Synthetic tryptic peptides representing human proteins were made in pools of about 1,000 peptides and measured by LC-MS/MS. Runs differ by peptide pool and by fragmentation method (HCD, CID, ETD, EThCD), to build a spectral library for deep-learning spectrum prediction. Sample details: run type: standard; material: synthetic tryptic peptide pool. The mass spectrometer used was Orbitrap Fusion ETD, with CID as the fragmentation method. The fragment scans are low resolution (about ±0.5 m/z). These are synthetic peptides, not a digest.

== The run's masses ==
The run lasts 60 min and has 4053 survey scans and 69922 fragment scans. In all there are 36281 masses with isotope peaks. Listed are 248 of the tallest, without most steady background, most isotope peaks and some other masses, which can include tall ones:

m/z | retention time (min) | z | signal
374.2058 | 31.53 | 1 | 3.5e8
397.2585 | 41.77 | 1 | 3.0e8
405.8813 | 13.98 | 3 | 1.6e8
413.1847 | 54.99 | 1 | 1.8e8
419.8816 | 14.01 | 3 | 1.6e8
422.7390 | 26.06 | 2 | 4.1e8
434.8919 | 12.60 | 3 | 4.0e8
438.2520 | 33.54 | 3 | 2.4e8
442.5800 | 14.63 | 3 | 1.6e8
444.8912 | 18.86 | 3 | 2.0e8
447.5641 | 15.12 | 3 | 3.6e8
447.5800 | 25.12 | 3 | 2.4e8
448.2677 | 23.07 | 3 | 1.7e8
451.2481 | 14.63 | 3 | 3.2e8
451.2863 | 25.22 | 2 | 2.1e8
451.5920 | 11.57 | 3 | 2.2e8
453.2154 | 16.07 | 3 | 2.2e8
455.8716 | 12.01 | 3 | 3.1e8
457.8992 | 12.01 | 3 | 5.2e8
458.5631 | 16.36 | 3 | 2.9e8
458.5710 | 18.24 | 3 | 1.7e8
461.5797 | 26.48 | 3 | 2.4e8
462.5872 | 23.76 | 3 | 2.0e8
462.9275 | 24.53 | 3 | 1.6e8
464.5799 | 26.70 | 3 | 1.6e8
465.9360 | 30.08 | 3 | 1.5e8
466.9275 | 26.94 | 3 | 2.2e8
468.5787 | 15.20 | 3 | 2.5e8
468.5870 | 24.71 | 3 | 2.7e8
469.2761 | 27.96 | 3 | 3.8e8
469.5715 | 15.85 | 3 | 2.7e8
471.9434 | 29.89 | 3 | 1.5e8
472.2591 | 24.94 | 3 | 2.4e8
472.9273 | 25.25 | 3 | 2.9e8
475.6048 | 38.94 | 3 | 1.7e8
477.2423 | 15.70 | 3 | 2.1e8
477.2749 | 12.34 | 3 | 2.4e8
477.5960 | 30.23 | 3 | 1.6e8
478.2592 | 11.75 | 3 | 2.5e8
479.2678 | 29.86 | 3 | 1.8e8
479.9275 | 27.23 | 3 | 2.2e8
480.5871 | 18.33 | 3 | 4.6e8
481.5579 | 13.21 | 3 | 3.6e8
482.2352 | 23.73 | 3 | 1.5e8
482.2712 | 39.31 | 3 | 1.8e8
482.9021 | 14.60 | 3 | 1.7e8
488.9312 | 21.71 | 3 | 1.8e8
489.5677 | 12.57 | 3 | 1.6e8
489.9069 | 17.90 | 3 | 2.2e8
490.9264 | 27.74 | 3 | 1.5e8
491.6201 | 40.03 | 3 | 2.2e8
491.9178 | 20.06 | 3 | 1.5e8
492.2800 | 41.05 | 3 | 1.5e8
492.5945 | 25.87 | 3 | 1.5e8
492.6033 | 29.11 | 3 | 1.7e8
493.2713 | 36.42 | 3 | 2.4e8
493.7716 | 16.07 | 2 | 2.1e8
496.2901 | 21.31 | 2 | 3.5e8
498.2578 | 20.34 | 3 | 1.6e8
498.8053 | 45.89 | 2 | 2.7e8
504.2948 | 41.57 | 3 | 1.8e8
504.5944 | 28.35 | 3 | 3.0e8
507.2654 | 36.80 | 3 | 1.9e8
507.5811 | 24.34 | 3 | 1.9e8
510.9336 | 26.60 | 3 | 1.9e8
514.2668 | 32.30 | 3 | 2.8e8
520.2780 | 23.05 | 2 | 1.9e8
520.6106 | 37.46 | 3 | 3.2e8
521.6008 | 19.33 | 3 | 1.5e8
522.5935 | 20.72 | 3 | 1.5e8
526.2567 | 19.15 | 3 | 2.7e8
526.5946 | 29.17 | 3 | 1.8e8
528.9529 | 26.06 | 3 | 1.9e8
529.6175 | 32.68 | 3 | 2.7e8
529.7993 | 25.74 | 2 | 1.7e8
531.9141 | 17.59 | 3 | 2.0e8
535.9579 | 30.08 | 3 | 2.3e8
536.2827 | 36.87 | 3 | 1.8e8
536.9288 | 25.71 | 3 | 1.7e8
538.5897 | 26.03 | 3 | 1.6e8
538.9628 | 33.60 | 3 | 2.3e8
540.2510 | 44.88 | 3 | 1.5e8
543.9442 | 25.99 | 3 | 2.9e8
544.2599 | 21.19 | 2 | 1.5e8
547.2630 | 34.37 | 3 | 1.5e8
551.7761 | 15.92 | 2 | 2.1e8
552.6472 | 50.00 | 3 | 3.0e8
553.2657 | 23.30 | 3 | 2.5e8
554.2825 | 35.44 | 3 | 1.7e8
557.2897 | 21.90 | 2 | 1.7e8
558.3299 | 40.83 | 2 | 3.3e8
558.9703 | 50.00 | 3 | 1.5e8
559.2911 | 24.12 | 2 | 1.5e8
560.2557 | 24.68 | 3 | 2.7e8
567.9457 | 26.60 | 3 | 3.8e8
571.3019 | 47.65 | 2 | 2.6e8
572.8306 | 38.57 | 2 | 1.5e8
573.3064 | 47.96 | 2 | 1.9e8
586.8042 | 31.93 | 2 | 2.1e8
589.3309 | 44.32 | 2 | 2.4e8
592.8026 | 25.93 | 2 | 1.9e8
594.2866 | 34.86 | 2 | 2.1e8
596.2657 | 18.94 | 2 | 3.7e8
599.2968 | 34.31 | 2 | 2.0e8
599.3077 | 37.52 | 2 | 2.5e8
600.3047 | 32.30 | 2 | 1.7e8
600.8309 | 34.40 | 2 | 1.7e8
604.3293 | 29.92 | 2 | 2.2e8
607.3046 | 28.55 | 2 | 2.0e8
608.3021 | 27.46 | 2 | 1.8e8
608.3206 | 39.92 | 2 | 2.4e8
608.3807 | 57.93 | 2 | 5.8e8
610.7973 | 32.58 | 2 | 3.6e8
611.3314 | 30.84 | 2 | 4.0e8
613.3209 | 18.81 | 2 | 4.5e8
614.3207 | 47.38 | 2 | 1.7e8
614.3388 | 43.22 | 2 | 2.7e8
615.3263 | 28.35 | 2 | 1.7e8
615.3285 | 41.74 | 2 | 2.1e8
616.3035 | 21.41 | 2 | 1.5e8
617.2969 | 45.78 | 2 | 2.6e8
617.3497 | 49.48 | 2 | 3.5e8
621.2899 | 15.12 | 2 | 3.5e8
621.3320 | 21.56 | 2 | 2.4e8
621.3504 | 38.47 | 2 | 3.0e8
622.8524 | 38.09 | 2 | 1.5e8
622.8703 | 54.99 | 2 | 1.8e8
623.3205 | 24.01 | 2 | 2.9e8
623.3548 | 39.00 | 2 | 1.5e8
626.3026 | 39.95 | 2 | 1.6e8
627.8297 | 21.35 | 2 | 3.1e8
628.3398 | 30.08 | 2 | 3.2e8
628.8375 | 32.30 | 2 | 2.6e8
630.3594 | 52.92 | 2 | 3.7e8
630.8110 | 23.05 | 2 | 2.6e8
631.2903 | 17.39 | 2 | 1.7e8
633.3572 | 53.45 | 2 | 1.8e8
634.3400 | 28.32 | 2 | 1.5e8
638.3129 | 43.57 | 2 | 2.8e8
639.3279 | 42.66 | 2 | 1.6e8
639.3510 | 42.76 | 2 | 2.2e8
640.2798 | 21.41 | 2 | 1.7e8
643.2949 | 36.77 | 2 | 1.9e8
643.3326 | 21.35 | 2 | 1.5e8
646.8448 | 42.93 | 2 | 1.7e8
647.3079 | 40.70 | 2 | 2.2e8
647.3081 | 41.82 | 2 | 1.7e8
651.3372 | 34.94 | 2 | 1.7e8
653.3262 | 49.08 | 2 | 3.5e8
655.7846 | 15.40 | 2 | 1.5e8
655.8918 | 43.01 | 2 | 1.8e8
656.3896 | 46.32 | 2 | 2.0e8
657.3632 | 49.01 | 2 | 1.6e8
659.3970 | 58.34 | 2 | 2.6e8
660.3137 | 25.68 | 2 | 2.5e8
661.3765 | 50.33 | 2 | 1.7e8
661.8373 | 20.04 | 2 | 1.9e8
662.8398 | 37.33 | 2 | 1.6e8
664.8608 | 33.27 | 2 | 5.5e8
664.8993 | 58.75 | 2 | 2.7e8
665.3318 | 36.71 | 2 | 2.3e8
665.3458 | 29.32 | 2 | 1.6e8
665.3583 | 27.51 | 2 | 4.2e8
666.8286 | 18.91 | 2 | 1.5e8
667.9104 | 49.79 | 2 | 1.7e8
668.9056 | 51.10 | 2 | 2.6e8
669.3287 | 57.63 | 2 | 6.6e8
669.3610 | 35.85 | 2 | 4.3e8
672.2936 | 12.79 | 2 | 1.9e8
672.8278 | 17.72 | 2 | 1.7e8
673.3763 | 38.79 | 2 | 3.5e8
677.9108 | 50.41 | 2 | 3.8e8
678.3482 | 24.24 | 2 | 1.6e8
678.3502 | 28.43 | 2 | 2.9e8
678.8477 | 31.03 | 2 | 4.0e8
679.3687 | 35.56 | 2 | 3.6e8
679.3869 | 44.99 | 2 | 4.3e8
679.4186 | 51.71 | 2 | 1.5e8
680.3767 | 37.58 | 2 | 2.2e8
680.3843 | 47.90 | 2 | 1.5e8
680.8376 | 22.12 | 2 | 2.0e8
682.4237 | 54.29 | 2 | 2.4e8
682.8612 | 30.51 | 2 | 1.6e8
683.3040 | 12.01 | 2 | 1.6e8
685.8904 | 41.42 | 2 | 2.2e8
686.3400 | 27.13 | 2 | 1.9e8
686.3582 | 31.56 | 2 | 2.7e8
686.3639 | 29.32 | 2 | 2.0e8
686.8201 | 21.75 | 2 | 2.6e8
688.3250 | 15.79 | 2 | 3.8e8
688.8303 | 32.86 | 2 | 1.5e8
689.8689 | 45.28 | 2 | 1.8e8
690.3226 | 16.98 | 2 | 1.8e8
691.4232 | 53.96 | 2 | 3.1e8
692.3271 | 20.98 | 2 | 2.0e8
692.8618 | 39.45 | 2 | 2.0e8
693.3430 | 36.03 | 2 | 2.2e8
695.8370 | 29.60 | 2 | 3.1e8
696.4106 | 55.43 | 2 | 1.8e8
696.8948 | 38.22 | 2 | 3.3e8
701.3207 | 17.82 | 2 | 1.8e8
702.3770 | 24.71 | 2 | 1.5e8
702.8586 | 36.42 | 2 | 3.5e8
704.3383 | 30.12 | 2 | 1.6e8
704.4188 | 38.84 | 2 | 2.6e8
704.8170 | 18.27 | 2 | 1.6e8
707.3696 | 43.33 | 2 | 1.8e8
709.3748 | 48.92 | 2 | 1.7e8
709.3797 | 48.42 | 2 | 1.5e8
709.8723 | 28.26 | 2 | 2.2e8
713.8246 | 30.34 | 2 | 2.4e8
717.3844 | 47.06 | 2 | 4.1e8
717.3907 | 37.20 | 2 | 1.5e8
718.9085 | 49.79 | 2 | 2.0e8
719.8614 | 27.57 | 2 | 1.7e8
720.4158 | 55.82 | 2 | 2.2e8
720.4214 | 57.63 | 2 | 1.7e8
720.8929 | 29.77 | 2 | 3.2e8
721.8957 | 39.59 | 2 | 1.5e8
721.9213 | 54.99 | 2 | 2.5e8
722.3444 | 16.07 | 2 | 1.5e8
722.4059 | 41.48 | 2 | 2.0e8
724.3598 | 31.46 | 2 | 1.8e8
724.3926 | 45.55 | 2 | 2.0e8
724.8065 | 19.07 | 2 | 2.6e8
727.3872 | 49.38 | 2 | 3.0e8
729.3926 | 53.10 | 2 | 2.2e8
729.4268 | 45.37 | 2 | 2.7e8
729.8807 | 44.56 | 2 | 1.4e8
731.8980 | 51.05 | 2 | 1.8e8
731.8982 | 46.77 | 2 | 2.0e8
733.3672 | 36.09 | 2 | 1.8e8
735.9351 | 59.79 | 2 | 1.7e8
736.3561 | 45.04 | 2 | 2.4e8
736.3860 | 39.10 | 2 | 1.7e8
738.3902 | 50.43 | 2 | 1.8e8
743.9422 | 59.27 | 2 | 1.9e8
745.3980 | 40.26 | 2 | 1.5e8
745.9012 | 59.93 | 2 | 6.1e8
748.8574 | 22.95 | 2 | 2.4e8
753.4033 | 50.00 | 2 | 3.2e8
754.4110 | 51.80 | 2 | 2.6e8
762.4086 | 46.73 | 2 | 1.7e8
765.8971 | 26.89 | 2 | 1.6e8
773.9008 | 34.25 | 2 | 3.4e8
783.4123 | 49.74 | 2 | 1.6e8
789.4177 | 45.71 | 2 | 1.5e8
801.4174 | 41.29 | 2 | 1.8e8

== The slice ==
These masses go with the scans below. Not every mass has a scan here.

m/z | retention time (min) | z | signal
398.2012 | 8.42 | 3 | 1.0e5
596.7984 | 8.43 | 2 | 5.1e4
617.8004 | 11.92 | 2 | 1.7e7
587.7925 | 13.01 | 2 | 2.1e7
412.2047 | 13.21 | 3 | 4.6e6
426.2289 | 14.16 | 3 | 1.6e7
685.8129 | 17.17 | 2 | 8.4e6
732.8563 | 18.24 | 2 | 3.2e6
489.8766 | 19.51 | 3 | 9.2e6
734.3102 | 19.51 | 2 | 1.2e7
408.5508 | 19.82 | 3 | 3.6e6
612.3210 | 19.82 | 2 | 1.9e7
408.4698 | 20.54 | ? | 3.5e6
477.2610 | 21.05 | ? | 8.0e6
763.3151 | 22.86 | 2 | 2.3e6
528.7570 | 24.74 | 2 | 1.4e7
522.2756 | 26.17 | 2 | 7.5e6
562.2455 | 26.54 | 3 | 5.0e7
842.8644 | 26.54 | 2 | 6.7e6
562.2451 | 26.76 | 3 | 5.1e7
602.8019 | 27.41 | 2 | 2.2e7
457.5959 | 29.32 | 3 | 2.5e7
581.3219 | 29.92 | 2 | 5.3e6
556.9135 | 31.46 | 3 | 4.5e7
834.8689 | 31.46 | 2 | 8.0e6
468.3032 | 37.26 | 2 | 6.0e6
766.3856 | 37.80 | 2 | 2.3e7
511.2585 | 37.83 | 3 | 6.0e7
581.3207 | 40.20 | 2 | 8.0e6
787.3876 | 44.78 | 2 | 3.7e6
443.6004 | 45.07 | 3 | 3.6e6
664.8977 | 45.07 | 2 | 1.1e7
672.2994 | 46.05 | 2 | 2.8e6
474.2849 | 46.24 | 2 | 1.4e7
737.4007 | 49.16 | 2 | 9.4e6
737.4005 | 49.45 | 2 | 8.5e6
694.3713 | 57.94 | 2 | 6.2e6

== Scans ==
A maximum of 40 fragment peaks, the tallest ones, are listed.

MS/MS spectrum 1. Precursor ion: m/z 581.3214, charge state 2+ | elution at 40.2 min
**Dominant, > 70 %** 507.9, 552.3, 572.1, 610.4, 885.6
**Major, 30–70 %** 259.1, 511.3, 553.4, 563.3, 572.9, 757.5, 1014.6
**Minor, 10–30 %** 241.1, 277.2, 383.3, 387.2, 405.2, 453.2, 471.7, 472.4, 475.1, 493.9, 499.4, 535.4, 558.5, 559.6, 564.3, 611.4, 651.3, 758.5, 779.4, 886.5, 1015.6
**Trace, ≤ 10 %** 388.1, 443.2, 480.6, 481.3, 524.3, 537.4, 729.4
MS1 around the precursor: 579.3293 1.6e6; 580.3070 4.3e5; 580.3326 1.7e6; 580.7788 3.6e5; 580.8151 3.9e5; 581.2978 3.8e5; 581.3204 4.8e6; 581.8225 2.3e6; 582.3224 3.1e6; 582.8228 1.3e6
Leading candidate: RLLQVFQEE
Confidence in the match: 99%
Labelled peaks:
259.1,y2-H2O
277.2,y2
383.3,b3
387.2,y3-H2O
405.2,y3
443.2,b7++
507.9,b8++
511.3,b4
552.3,y4
553.4,y4 isotope
572.1,precursor-H2O++
610.4,b5
611.4,b5 isotope
651.3,y5
729.4,a6
757.5,b6
758.5,b6 isotope
779.4,y6
885.6,b7
886.5,b7 isotope
1014.6,b8
1015.6,b8 isotope

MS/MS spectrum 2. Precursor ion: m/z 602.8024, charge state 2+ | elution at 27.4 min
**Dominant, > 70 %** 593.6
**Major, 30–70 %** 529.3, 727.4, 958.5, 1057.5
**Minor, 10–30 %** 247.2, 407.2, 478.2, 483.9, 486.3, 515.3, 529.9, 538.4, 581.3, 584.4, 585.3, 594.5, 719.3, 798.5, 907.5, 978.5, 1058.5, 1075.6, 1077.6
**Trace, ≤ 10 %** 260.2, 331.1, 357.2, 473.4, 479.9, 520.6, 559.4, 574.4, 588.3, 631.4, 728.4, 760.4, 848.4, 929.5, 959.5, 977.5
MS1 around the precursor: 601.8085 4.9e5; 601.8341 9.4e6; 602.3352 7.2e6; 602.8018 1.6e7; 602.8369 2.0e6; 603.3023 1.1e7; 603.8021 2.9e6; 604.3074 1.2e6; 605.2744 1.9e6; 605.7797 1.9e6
Leading candidate: KVEELQAC[Carbamidomethyl]VE
Confidence in the match: 99%
Labelled peaks:
247.2,y2
357.2,b3
407.2,y3
478.2,y4
479.9,b8++
486.3,b4
529.3,b9++
581.3,b5-H2O
588.3,y5-H2O
593.6,precursor-H2O++
719.3,y6
727.4,b6
728.4,b6 isotope
798.5,b7
848.4,y7
958.5,b8
977.5,y8
1057.5,b9

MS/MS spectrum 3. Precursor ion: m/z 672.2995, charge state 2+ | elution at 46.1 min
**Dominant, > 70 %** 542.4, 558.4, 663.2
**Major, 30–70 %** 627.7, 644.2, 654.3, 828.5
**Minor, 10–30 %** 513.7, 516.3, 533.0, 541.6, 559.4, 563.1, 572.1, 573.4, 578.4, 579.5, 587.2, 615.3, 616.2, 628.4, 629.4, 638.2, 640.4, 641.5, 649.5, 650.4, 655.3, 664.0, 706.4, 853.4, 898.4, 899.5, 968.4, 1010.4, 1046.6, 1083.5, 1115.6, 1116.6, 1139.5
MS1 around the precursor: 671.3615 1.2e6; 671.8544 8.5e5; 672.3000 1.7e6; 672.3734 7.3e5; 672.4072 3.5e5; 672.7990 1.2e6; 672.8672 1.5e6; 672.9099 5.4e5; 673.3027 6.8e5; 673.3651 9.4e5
Leading candidate: DLFDM[Oxidation]KPFEDA
Confidence in the match: 99%
Labelled peaks:
558.4,y9++
627.7,b10++
638.2,b5
663.2,precursor-H2O++
706.4,y6
853.4,y7
968.4,y8
1010.4,b8
1115.6,y9
1116.6,y9 isotope
1139.5,b9

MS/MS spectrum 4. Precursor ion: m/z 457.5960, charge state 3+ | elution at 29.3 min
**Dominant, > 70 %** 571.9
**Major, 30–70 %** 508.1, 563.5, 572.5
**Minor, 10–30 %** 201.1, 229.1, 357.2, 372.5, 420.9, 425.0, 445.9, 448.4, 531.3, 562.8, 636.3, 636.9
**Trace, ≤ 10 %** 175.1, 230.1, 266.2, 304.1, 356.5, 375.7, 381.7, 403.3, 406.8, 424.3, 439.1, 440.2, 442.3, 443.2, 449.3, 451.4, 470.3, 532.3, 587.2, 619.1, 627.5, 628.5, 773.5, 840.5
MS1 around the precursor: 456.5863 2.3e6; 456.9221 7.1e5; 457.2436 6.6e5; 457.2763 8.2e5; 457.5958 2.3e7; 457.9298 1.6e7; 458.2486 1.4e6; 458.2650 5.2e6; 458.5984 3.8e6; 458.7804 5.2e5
Leading candidate: VEQLKLEAGVER
Confidence in the match: 99%
Labelled peaks:
175.1,y1
201.1,a2
229.1,b2
266.2,y5++
304.1,y2
357.2,b3
403.3,y3
420.9,b7++
425.0,y11+++
451.4,y8++
470.3,b4
508.1,y9++
531.3,y5
532.3,y5 isotope
562.8,y10-H2O++
571.9,y10++
627.5,y11-H2O++
636.3,y11++
773.5,y7
840.5,b7

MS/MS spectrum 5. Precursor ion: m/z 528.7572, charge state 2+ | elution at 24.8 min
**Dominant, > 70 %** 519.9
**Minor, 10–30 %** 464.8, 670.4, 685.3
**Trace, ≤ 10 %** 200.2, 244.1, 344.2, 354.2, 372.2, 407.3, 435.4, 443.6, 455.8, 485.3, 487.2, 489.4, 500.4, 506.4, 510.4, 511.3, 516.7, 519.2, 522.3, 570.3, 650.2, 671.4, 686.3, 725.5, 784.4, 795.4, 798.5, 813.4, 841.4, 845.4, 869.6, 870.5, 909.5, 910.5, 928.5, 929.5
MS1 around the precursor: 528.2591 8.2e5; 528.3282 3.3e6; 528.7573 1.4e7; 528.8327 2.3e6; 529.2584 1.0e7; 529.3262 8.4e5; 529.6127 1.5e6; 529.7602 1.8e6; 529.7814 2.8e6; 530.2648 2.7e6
Leading candidate: QSGVDYYPK
Confidence in the match: 99%
Labelled peaks:
244.1,y2
344.2,a4
354.2,b4-H2O
372.2,b4
407.3,y3
464.8,y8++
487.2,b5
519.9,precursor-H2O++
570.3,y4
650.2,b6
685.3,y5
686.3,y5 isotope
784.4,y6
795.4,b7-H2O
813.4,b7
841.4,y7
928.5,y8
929.5,y8 isotope

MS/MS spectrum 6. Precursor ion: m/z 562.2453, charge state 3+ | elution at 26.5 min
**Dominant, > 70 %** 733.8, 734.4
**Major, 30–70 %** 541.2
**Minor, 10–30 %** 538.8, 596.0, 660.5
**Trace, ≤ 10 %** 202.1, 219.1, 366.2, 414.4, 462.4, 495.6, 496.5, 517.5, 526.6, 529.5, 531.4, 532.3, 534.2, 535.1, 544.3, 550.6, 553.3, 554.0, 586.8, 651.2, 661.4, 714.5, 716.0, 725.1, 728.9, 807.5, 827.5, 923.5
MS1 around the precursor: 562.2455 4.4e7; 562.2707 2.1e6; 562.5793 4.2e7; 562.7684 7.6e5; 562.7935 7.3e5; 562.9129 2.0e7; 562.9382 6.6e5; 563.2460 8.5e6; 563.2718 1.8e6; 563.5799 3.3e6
Leading candidate: AM[Oxidation]FEEAYSNYC[Carbamidomethyl]KR
Confidence in the match: 99%
Labelled peaks:
219.1,b2
366.2,b3
495.6,y7++
531.4,y8++
538.8,y12+++
596.0,y9++
660.5,y10++
733.8,y11++
807.5,y12++
827.5,y6

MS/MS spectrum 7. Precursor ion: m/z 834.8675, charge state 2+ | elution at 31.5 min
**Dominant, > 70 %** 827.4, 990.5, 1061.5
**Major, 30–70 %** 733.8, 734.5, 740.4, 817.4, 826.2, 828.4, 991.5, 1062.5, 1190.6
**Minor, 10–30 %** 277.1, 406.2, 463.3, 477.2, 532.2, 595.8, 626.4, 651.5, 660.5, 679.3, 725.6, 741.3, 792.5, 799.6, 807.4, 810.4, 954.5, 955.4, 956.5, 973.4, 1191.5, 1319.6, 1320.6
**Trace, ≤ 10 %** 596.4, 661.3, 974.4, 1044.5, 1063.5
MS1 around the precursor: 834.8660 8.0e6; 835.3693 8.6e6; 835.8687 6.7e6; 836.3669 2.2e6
Relative to scan 6, this peptide measures about 15.99 Da lighter. Shared peaks include that scan's y6, y9++, y10++ and y11++. Shifted by that mass, divided by the ion's charge: that scan's y12++ to 799.6.
Leading candidate: AMFEEAYSNYC[Carbamidomethyl]KR
Confidence in the match: 99%
Labelled peaks:
463.3,y3
595.8,y9++
626.4,y4
651.5,y10-H2O++
660.5,y10++
679.3,b6
733.8,y11++
740.4,y5
741.3,y5 isotope
799.6,y12++
810.4,y6-NH3
826.2,precursor-H2O++
827.4,y6
828.4,y6 isotope
973.4,y7-NH3
990.5,y7
991.5,y7 isotope
1044.5,y8-NH3
1061.5,y8
1062.5,y8 isotope
1190.6,y9
1191.5,y9 isotope
1319.6,y10
1320.6,y10 isotope

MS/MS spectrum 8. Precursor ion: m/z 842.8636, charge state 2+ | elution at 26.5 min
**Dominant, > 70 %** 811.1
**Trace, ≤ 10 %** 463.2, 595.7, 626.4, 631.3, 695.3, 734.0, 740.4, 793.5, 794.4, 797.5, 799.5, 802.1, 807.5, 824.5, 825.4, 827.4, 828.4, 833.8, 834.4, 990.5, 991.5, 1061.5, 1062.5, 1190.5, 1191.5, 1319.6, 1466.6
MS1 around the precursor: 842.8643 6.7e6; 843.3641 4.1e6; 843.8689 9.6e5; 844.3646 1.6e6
Same neutral mass as scan 6, at another charge and at about the same time. Recurring here: that scan's y6, y11++ and y12++.
Leading candidate: AM[Oxidation]FEEAYSNYC[Carbamidomethyl]KR
Confidence in the match: 99%
Labelled peaks:
626.4,y4
695.3,b6
734.0,y11++
740.4,y5
807.5,y12++
827.4,y6
828.4,y6 isotope
833.8,precursor-H2O++
990.5,y7
991.5,y7 isotope
1061.5,y8
1062.5,y8 isotope
1190.5,y9
1191.5,y9 isotope

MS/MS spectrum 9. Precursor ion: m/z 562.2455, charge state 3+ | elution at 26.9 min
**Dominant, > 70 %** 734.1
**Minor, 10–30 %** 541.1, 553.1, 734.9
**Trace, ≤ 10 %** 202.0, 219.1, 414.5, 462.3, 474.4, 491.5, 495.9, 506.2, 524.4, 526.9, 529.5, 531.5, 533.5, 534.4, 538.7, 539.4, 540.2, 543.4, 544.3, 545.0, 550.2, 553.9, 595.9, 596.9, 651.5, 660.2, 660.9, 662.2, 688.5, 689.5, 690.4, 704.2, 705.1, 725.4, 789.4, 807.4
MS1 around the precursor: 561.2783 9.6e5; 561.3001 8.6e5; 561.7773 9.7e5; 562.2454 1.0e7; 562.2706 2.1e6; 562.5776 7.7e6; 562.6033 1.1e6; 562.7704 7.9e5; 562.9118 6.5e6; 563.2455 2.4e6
Same precursor as scan 6 and at about the same time. Shared peaks include scan 6's b2, y7++, y8++, y9++, y10++, y11++ and y12++.
Leading candidate: AM[Oxidation]FEEAYSNYC[Carbamidomethyl]KR
Confidence in the match: 99%
Labelled peaks:
219.1,b2
495.9,y7++
531.5,y8++
595.9,y9++
660.2,y10++
734.1,y11++
807.4,y12++

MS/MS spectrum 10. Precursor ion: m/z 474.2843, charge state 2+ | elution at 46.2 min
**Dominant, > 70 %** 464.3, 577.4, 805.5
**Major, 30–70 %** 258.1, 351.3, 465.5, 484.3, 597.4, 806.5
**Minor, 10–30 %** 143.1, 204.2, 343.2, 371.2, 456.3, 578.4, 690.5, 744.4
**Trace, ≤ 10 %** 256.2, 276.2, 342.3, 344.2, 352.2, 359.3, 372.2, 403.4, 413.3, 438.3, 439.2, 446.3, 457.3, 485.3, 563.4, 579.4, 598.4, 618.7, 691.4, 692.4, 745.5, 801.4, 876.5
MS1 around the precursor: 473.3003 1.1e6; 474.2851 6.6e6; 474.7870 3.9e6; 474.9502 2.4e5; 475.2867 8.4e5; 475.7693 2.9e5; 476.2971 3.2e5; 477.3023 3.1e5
Leading candidate: AADLLIFGK
Confidence in the match: 99%
Labelled peaks:
143.1,b2
204.2,y2
258.1,b3
343.2,a4
351.3,y3
352.2,y3 isotope
371.2,b4
372.2,b4 isotope
403.4,y7++
446.3,y4-H2O
456.3,a5
464.3,y4
484.3,b5
485.3,b5 isotope
577.4,y5
578.4,y5 isotope
597.4,b6
598.4,b6 isotope
690.5,y6
691.4,y6 isotope
744.4,b7
745.5,b7 isotope
801.4,b8
805.5,y7
806.5,y7 isotope
876.5,y8

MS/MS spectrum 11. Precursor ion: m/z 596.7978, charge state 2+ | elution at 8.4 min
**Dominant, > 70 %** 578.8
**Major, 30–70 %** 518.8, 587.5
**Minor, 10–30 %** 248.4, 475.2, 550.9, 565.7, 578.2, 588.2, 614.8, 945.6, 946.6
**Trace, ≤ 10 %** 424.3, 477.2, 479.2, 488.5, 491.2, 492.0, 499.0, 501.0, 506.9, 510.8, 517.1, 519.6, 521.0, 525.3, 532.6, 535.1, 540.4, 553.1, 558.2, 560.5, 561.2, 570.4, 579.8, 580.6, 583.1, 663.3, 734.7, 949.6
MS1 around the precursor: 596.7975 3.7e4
Leading candidate: TAASGAAGDKDTK
Confidence in the match: 99%
Labelled peaks:
248.4,y2
475.2,y10++
491.2,y4
587.5,b8
588.2,precursor-H2O++
663.3,y6
734.7,y7
945.6,b11
946.6,b11 isotope
949.6,y10

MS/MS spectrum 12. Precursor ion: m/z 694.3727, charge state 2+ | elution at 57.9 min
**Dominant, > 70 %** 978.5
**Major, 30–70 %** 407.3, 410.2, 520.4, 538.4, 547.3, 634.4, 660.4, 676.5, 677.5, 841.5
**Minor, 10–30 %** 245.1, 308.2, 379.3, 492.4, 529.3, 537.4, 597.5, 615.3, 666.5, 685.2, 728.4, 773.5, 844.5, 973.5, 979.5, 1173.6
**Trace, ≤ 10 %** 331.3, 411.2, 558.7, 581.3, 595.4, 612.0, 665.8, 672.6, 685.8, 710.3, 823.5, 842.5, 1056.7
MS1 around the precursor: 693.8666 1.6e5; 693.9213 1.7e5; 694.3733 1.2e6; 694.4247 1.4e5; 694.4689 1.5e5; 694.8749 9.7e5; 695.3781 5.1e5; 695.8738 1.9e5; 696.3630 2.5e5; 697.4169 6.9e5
Leading candidate: ITAEEALLHPFF
Confidence in the match: 99%
Labelled peaks:
410.2,y3
411.2,y3 isotope
529.3,y4-H2O
538.4,b10++
547.3,y4
612.0,b11++
615.3,b6
660.4,y5
710.3,b7-H2O
728.4,b7
773.5,y6
823.5,b8-H2O
841.5,b8
842.5,b8 isotope
844.5,y7
973.5,y8
978.5,b9
979.5,b9 isotope
1173.6,y10

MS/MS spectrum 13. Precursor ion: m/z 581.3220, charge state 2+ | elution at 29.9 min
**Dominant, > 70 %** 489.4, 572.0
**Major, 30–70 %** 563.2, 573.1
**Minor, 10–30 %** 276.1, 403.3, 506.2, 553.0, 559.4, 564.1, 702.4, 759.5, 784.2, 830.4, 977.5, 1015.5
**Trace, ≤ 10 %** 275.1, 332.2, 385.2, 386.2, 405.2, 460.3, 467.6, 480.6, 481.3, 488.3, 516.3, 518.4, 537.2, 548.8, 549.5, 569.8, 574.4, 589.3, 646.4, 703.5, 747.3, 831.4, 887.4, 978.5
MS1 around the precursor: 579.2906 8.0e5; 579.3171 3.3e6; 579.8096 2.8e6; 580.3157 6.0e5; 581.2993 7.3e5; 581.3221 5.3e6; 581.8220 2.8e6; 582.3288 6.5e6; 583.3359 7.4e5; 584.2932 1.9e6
Leading candidate: AIFQEGIQQK
Confidence in the match: 99%
Labelled peaks:
275.1,y2
332.2,b3
385.2,y3-H2O
403.3,y3
460.3,b4
489.4,y8++
516.3,y4
572.0,precursor-H2O++
589.3,b5
646.4,b6
702.4,y6
703.5,y6 isotope
759.5,b7
830.4,y7
831.4,y7 isotope
887.4,b8
977.5,y8
978.5,y8 isotope
1015.5,b9

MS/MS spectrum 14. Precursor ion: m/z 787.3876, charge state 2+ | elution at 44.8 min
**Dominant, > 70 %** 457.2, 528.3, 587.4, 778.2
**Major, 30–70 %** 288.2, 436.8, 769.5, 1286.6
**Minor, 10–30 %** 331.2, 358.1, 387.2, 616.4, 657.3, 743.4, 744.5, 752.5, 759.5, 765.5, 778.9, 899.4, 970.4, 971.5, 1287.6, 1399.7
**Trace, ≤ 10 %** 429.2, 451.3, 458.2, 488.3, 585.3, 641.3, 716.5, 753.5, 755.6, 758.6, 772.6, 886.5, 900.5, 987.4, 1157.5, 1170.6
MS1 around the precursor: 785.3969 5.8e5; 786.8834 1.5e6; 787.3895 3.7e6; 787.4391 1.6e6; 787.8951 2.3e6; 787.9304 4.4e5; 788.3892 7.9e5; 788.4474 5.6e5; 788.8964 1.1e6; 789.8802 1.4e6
Leading candidate: [Acetyl]-GWDSVDREVAEIR
Confidence in the match: 75%
Competing matches: anything else (confidence 25%)
Labelled peaks:
288.2,y2
436.8,y7++
587.4,y5 or y10++
716.5,y6
778.2,precursor-H2O++
970.4,b8-NH3
971.5,b8-NH3 isotope
987.4,b8
1157.5,b10
1286.6,b11
1287.6,b11 isotope
1399.7,b12

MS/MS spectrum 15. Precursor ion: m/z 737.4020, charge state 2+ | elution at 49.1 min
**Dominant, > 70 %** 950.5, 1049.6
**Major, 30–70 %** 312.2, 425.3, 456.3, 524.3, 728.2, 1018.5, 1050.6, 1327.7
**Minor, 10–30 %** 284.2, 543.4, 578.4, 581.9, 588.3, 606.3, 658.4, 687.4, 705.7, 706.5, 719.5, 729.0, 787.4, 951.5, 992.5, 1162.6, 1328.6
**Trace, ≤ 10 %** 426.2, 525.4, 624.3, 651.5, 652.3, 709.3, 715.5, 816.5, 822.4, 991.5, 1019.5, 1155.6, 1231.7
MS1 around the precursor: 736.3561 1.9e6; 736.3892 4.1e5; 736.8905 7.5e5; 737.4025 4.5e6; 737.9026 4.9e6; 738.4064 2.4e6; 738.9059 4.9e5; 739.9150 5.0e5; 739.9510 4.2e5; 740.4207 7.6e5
Leading candidate: [Delta:H(2)C(2)]-DGLIVYEDSPLVK
Confidence in the match: 90%
Labelled peaks:
284.2,a3
312.2,b3
425.3,b4
426.2,b4 isotope
456.3,y4
524.3,b5
543.4,y5
581.9,y10++
658.4,y6
687.4,b6
728.2,precursor-H2O++
787.4,y7
816.5,b7
950.5,y8
951.5,y8 isotope
1018.5,b9
1019.5,b9 isotope
1049.6,y9
1050.6,y9 isotope
1162.6,y10
1327.7,b12
1328.6,b12 isotope

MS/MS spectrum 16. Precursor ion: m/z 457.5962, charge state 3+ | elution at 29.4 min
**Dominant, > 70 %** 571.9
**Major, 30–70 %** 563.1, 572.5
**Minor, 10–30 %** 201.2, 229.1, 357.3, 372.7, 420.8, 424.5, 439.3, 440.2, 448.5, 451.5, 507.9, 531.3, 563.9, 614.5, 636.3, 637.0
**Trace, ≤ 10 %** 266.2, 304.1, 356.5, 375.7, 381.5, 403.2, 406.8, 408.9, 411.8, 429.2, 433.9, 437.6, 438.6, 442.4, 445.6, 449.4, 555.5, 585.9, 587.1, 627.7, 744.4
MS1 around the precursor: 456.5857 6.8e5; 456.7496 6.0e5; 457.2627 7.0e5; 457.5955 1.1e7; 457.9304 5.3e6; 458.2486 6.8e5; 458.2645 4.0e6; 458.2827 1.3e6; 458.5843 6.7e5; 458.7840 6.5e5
The same precursor as scan 4 and at about the same time. Shared peaks include scan 4's y2, y3, y5, y5++, y8++, y9++, y10++ and y11++.
Leading candidate: VEQLKLEAGVER
Confidence in the match: 99%
Labelled peaks:
201.2,a2
229.1,b2
266.2,y5++
304.1,y2
356.5,b6++
357.3,b3
403.2,y3
411.8,b7-H2O++
420.8,b7++
451.5,y8++
507.9,y9++
531.3,y5
563.1,y10-H2O++
571.9,y10++
636.3,y11++

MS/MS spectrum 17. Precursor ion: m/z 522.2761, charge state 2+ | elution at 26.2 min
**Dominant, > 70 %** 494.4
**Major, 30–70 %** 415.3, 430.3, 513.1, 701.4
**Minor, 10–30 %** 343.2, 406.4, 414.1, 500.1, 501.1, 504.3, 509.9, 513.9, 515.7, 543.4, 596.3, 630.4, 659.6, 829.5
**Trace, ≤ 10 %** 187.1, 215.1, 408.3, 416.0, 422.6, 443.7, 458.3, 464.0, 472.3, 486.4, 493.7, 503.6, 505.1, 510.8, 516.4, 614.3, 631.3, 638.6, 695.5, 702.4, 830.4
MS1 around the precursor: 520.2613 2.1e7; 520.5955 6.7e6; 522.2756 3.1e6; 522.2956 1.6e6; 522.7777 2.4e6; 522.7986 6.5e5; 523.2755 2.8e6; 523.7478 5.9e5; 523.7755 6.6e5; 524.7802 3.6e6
Leading candidate: DVQASLPDAK
Confidence in the match: 99%
Labelled peaks:
187.1,a2
215.1,b2
343.2,b3
406.4,y8-H2O++
414.1,b4
415.3,y8++
430.3,y4
501.1,b5
513.1,precursor-H2O++
543.4,y5
596.3,b6-H2O
614.3,b6
630.4,y6
631.3,y6 isotope
701.4,y7
702.4,y7 isotope
829.5,y8
830.4,y8 isotope

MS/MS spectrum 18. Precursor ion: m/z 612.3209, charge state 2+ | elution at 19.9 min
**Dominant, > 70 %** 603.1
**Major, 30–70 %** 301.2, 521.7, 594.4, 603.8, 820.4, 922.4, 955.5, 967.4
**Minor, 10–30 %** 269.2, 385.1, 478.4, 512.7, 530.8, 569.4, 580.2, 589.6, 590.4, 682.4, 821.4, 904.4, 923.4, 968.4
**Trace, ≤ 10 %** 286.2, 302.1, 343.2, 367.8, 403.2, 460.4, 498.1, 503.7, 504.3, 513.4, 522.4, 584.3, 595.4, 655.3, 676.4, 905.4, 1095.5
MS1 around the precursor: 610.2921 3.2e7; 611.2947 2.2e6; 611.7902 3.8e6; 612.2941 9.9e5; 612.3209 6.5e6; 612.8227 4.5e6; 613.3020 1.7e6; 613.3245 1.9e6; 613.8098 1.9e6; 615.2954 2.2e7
Leading candidate: KKPSGALGSESY
Confidence in the match: 99%
Labelled peaks:
269.2,y2
478.4,b10++
521.7,b11++
569.4,b6
603.1,precursor-H2O++
655.3,y6
682.4,b7
955.5,b10
967.4,y10
968.4,y10 isotope
1095.5,y11

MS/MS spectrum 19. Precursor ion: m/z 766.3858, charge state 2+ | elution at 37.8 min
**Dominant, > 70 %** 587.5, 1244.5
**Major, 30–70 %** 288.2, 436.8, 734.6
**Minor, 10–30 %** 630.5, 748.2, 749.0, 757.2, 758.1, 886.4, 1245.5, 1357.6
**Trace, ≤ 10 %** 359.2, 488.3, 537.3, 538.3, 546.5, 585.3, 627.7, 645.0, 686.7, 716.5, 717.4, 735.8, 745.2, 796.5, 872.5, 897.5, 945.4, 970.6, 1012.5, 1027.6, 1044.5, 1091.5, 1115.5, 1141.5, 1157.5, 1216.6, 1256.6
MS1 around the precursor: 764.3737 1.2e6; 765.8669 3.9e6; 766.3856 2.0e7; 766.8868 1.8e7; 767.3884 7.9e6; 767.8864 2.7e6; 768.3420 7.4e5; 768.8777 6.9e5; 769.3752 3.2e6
Leading candidate: GWDSVDREVAEIR
Confidence in the match: 99%
Labelled peaks:
288.2,y2
359.2,b3
436.8,y7++
488.3,y4
587.5,y5 or y10++
645.0,y11++
716.5,y6
717.4,y6 isotope
757.2,precursor-H2O++
872.5,y7
945.4,b8
970.6,y8-NH3
1044.5,b9
1115.5,b10
1216.6,a11
1244.5,b11
1245.5,b11 isotope
1357.6,b12

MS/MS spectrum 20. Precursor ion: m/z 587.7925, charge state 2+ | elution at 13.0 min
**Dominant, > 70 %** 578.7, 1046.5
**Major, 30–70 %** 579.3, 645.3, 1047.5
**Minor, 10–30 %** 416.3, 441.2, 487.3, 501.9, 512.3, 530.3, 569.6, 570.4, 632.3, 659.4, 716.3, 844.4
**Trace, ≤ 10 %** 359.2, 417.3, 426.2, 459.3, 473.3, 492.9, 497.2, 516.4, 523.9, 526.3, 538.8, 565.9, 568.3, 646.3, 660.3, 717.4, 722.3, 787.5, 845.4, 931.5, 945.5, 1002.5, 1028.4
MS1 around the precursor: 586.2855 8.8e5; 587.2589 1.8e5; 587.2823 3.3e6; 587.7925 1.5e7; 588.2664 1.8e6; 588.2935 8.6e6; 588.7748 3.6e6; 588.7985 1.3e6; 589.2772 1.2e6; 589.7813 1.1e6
Leading candidate: no confident match

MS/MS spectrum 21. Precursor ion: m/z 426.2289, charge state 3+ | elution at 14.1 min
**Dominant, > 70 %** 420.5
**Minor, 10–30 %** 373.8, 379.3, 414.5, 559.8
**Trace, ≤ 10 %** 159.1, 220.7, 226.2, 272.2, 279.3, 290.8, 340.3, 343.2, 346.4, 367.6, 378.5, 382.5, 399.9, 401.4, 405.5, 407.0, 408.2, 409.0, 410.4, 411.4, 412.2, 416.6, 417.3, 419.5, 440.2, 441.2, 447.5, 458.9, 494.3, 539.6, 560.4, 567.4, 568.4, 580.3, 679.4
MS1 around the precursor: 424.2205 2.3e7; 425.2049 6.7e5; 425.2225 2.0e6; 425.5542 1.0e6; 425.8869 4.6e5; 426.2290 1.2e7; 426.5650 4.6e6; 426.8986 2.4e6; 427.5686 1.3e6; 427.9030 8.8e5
Leading candidate: GTPKPSEGT[Dehydrated]PAPR
Confidence in the match: 55%
Competing matches: GTPKPSE[Dehydrated]GTPAPR (confidence 25%); GTPKPS[Dehydrated]EGTPAPR (confidence 10%)
Localization is not certain.
Labelled peaks (top candidate):
220.7,y4++
290.8,y6++
373.8,y11+++
410.4,b9-H2O++
420.5,precursor-H2O+++
440.2,y4
441.2,y4 isotope
447.5,y9++
559.8,y11++
568.4,b6

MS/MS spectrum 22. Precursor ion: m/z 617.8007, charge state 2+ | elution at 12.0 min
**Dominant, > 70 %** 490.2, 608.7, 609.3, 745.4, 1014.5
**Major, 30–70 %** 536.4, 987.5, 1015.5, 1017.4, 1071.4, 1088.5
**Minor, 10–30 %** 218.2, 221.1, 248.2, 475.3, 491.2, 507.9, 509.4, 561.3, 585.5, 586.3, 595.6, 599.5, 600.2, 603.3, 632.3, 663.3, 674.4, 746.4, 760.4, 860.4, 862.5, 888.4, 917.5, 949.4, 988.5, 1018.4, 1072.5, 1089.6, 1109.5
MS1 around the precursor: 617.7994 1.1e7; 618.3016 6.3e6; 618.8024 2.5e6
Relative to scan 11, the neutral mass is about 42.01 Da heavier. The peaks in common include that scan's y2, y6, y10 and y10++. Moved by the same mass: scan 11's b11 to 987.5.
Leading candidate: [Acetyl]-TAASGAAGDKDTK
Confidence in the match: 85%
Competing matches: anything else (confidence 15%)
Labelled peaks:
248.2,y2
475.3,y10++
608.7,precursor-H2O++
663.3,y6
862.5,y9
949.4,y10
987.5,b11
988.5,b11 isotope
1071.4,b12-NH3
1072.5,b12-NH3 isotope
1088.5,b12
1089.6,b12 isotope

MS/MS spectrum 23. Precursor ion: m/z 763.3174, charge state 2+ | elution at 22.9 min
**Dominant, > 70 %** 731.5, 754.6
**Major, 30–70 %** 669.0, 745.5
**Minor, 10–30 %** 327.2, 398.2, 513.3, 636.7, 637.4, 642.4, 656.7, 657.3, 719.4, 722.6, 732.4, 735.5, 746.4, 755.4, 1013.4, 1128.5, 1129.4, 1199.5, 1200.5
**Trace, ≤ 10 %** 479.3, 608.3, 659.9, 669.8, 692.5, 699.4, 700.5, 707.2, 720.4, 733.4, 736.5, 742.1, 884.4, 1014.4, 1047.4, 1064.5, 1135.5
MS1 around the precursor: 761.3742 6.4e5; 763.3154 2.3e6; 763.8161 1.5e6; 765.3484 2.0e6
Leading candidate: [Acetyl]-FHADEEM[Oxidation]EGTSSK
Confidence in the match: 85%
Competing matches: anything else (confidence 15%)
Labelled peaks:
327.2,b2
398.2,b3
479.3,y5
513.3,b4
608.3,y6
642.4,b5
659.9,y12-H2O++
669.0,y12++
754.6,precursor-H2O++
884.4,y8
1013.4,y9
1014.4,y9 isotope
1047.4,b8
1128.5,y10
1129.4,y10 isotope
1199.5,y11
1200.5,y11 isotope

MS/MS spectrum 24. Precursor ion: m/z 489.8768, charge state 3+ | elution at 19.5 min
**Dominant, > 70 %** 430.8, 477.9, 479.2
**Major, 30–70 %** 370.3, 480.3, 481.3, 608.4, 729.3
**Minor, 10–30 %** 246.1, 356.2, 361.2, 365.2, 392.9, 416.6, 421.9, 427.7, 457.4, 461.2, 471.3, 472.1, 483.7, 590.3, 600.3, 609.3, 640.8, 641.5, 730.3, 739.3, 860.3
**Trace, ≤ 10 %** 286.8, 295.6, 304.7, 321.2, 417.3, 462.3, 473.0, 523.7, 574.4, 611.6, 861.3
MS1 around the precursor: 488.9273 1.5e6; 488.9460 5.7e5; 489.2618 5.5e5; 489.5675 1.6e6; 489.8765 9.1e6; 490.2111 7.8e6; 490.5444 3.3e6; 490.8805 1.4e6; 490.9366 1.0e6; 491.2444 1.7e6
Leading candidate: FHADEEMEGTSSK
Confidence in the match: 99%
Labelled peaks:
304.7,y6++
321.2,y3
356.2,b3
361.2,y7-H2O++
365.2,b6++
370.3,y7++
421.9,b7-H2O++
430.8,b7++
461.2,y5-H2O
471.3,b4
479.2,y5
480.3,y5 isotope
523.7,b9++
574.4,b10++
600.3,b5
608.4,y6
609.3,y6 isotope
729.3,b6
730.3,b6 isotope
739.3,y7
860.3,b7
861.3,b7 isotope

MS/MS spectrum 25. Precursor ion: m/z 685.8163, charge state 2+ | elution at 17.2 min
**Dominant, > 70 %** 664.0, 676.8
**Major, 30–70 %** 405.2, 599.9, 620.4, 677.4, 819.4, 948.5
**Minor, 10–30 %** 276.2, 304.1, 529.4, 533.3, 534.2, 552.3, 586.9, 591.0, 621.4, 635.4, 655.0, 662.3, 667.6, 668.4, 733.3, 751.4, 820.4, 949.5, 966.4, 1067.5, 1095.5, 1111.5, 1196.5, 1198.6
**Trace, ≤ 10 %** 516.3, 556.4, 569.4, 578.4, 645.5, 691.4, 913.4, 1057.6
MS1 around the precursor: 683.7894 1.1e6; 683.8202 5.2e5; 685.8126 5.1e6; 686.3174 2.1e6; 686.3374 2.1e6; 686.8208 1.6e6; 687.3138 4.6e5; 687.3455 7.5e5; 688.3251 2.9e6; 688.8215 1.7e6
Leading candidate: TASYEQASQETR
Confidence in the match: 99%
Labelled peaks:
276.2,y2
405.2,y3
516.3,y4-NH3
533.3,y4
552.3,b5
556.4,y9++
591.0,y10-H2O++
599.9,y10++
620.4,y5
621.4,y5 isotope
635.4,y11++
662.3,b6-H2O
676.8,precursor-H2O++
691.4,y6
733.3,b7-H2O
751.4,b7
819.4,y7
948.5,y8
949.5,y8 isotope
966.4,b9
1067.5,a10
1095.5,b10
1111.5,y9
1196.5,b11
1198.6,y10

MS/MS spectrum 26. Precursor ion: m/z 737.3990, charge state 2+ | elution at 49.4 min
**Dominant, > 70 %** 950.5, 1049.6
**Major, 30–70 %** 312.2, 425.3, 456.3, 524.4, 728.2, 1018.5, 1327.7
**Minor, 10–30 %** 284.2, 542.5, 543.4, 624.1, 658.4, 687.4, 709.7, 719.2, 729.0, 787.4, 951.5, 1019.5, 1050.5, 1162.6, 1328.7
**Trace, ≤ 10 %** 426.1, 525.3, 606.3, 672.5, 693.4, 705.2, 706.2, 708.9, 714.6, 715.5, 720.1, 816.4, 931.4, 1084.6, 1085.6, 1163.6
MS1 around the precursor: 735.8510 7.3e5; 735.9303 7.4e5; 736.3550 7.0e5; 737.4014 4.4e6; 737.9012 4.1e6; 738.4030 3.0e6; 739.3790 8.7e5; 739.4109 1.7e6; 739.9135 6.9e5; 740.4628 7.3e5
The same precursor as scan 15 and at about the same time. Shared peaks include scan 15's b12, y4, y5, y6, y7, y8, y9 and y10.
Leading candidate: [Delta:H(2)C(2)]-DGLIVYEDSPLVK
Confidence in the match: 90%
Labelled peaks:
284.2,a3
312.2,b3
425.3,b4
426.1,b4 isotope
456.3,y4
524.4,b5
543.4,y5
658.4,y6
687.4,b6
728.2,precursor-H2O++
787.4,y7
816.4,b7
931.4,b8
950.5,y8
951.5,y8 isotope
1018.5,b9
1019.5,b9 isotope
1049.6,y9
1050.5,y9 isotope
1162.6,y10
1163.6,y10 isotope
1327.7,b12
1328.7,b12 isotope

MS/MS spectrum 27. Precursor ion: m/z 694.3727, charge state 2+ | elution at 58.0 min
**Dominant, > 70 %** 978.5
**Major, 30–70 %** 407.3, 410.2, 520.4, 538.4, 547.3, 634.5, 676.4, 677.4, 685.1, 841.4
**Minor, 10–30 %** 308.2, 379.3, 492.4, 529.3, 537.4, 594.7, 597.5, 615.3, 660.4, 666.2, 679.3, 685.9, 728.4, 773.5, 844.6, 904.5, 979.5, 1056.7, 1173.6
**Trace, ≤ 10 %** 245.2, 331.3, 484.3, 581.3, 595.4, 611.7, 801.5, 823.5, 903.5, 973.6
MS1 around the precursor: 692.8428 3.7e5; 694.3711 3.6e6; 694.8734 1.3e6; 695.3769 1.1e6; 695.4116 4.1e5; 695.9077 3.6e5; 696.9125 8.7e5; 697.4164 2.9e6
Same precursor as scan 12 and at about the same time. Shared peaks include that scan's b10++, y3, y4, y5, y6, y7, y8 and y10.
Leading candidate: ITAEEALLHPFF
Confidence in the match: 99%
Labelled peaks:
410.2,y3
529.3,y4-H2O
538.4,b10++
547.3,y4
615.3,b6
660.4,y5
685.1,precursor-H2O++
728.4,b7
773.5,y6
823.5,b8-H2O
841.4,b8
844.6,y7
973.6,y8
978.5,b9
979.5,b9 isotope
1173.6,y10

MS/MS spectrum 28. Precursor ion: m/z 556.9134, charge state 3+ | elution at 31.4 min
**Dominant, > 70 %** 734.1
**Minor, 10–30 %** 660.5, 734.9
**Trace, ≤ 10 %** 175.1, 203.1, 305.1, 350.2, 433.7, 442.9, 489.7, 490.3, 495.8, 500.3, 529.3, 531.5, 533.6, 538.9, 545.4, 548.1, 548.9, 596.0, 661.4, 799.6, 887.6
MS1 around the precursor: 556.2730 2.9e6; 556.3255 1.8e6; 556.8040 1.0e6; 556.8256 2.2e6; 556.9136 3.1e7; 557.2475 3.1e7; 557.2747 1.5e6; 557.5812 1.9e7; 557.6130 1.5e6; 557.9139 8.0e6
The same neutral mass as scan 7, at another charge and at about the same time. Shared peaks include scan 7's y9++, y10++, y11++ and y12++.
Leading candidate: AMFEEAYSNYC[Carbamidomethyl]KR
Confidence in the match: 99%
Labelled peaks:
203.1,b2
350.2,b3
489.7,y11+++
531.5,y8++
533.6,y12+++
596.0,y9++
660.5,y10++
734.1,y11++
799.6,y12++

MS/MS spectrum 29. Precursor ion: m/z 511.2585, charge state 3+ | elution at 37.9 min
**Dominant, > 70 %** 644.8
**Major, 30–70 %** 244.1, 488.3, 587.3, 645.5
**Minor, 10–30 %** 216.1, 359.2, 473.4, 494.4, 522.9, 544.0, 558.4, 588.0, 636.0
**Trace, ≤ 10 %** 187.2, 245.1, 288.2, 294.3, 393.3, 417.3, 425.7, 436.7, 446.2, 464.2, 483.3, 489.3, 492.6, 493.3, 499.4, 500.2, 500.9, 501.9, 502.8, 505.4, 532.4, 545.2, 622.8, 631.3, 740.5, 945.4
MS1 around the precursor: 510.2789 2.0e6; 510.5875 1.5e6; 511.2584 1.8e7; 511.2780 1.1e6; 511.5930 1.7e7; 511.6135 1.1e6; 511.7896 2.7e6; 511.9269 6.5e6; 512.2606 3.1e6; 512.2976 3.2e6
The same neutral mass as scan 19, in a different charge state and at about the same time. Shared peaks include scan 19's b3, b8, y2, y4, y7++ and y11++.
Leading candidate: GWDSVDREVAEIR
Confidence in the match: 99%
Labelled peaks:
216.1,a2
244.1,b2
288.2,y2
294.3,y5++
359.2,b3
417.3,y3
436.7,y7++
446.2,b4
464.2,b8-H2O++
473.4,b8++
488.3,y4
489.3,y4 isotope
494.4,y8++
522.9,b9++
544.0,y9++
558.4,b10++
587.3,y5
622.8,b11++
636.0,y11-H2O++
644.8,y11++
945.4,b8

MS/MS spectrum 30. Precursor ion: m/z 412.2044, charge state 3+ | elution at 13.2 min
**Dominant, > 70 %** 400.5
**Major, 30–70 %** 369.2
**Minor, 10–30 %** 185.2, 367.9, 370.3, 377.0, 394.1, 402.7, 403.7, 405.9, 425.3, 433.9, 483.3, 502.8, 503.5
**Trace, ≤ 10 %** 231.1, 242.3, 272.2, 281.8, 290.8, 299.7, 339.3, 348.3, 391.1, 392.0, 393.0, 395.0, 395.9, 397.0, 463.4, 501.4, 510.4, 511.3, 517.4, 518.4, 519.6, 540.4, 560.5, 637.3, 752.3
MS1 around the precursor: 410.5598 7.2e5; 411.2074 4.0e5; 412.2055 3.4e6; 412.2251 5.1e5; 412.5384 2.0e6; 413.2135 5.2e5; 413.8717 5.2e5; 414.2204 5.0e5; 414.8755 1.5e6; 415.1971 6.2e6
Leading candidate: DDGRGPPGNPPR
Confidence in the match: 99%
Labelled peaks:
185.2,y3++
231.1,b2
272.2,y2
290.8,b6-H2O++
299.7,b6++
348.3,b7++
367.9,y7++ or b8-H2O++
369.2,y3
370.3,y3 isotope
377.0,b8++
433.9,b9++
483.3,y4
501.4,b5
502.8,y10++
540.4,y5
560.5,y11++
637.3,y6
752.3,b8

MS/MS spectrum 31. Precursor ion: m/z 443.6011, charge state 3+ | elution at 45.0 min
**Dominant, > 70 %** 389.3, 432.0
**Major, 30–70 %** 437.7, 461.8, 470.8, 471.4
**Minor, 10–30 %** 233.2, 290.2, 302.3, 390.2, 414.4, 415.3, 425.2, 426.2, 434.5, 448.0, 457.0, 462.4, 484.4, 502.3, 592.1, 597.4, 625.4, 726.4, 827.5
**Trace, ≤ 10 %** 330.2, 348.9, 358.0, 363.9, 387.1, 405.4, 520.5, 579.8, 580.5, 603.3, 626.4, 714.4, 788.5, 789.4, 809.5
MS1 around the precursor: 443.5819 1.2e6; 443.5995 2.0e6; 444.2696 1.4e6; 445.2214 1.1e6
Leading candidate: KLEILETIVDR
Confidence in the match: 99%
Labelled peaks:
290.2,y2
302.3,y5++
363.9,b6++
389.3,y3
390.2,y3 isotope
405.4,b7-H2O++
414.4,b7++ or y7-H2O++
437.7,precursor-H2O+++
461.8,b8-H2O++
470.8,b8++
484.4,b4
502.3,y4
520.5,b9++
597.4,b5
603.3,y5
714.4,y6-H2O
726.4,b6
809.5,b7-H2O
827.5,b7

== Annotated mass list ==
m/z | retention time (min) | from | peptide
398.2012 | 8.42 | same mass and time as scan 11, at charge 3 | TAASGAAGDKDTK
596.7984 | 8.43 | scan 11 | TAASGAAGDKDTK
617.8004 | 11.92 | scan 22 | [Acetyl]-TAASGAAGDKDTK
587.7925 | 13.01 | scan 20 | no label
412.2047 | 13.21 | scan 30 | DDGRGPPGNPPR
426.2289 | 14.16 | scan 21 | GTPKPSEGT[Dehydrated]PAPR (site uncertain)
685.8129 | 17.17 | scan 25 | TASYEQASQETR
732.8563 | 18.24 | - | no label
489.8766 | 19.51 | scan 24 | FHADEEMEGTSSK
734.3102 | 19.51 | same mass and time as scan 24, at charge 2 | FHADEEMEGTSSK
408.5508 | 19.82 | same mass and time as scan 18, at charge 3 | KKPSGALGSESY
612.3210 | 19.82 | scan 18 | KKPSGALGSESY
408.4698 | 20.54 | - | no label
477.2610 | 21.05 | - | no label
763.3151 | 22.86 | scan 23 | [Acetyl]-FHADEEM[Oxidation]EGTSSK
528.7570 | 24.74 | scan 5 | QSGVDYYPK
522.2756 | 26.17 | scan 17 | DVQASLPDAK
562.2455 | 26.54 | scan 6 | AM[Oxidation]FEEAYSNYC[Carbamidomethyl]KR
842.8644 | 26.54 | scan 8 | AM[Oxidation]FEEAYSNYC[Carbamidomethyl]KR
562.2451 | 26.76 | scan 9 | AM[Oxidation]FEEAYSNYC[Carbamidomethyl]KR
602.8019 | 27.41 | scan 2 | KVEELQAC[Carbamidomethyl]VE
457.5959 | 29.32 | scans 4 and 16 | VEQLKLEAGVER
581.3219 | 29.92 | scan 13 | AIFQEGIQQK
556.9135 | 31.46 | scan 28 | AMFEEAYSNYC[Carbamidomethyl]KR
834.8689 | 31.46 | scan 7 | AMFEEAYSNYC[Carbamidomethyl]KR
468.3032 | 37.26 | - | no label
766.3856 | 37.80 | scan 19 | GWDSVDREVAEIR
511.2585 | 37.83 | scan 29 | GWDSVDREVAEIR
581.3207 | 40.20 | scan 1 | RLLQVFQEE
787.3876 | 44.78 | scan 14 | [Acetyl]-GWDSVDREVAEIR (uncertain)
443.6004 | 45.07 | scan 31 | KLEILETIVDR
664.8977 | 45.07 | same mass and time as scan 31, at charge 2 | KLEILETIVDR
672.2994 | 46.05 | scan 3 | DLFDM[Oxidation]KPFEDA
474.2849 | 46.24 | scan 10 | AADLLIFGK
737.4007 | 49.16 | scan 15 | [Delta:H(2)C(2)]-DGLIVYEDSPLVK
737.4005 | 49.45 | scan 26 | [Delta:H(2)C(2)]-DGLIVYEDSPLVK
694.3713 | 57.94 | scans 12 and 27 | ITAEEALLHPFF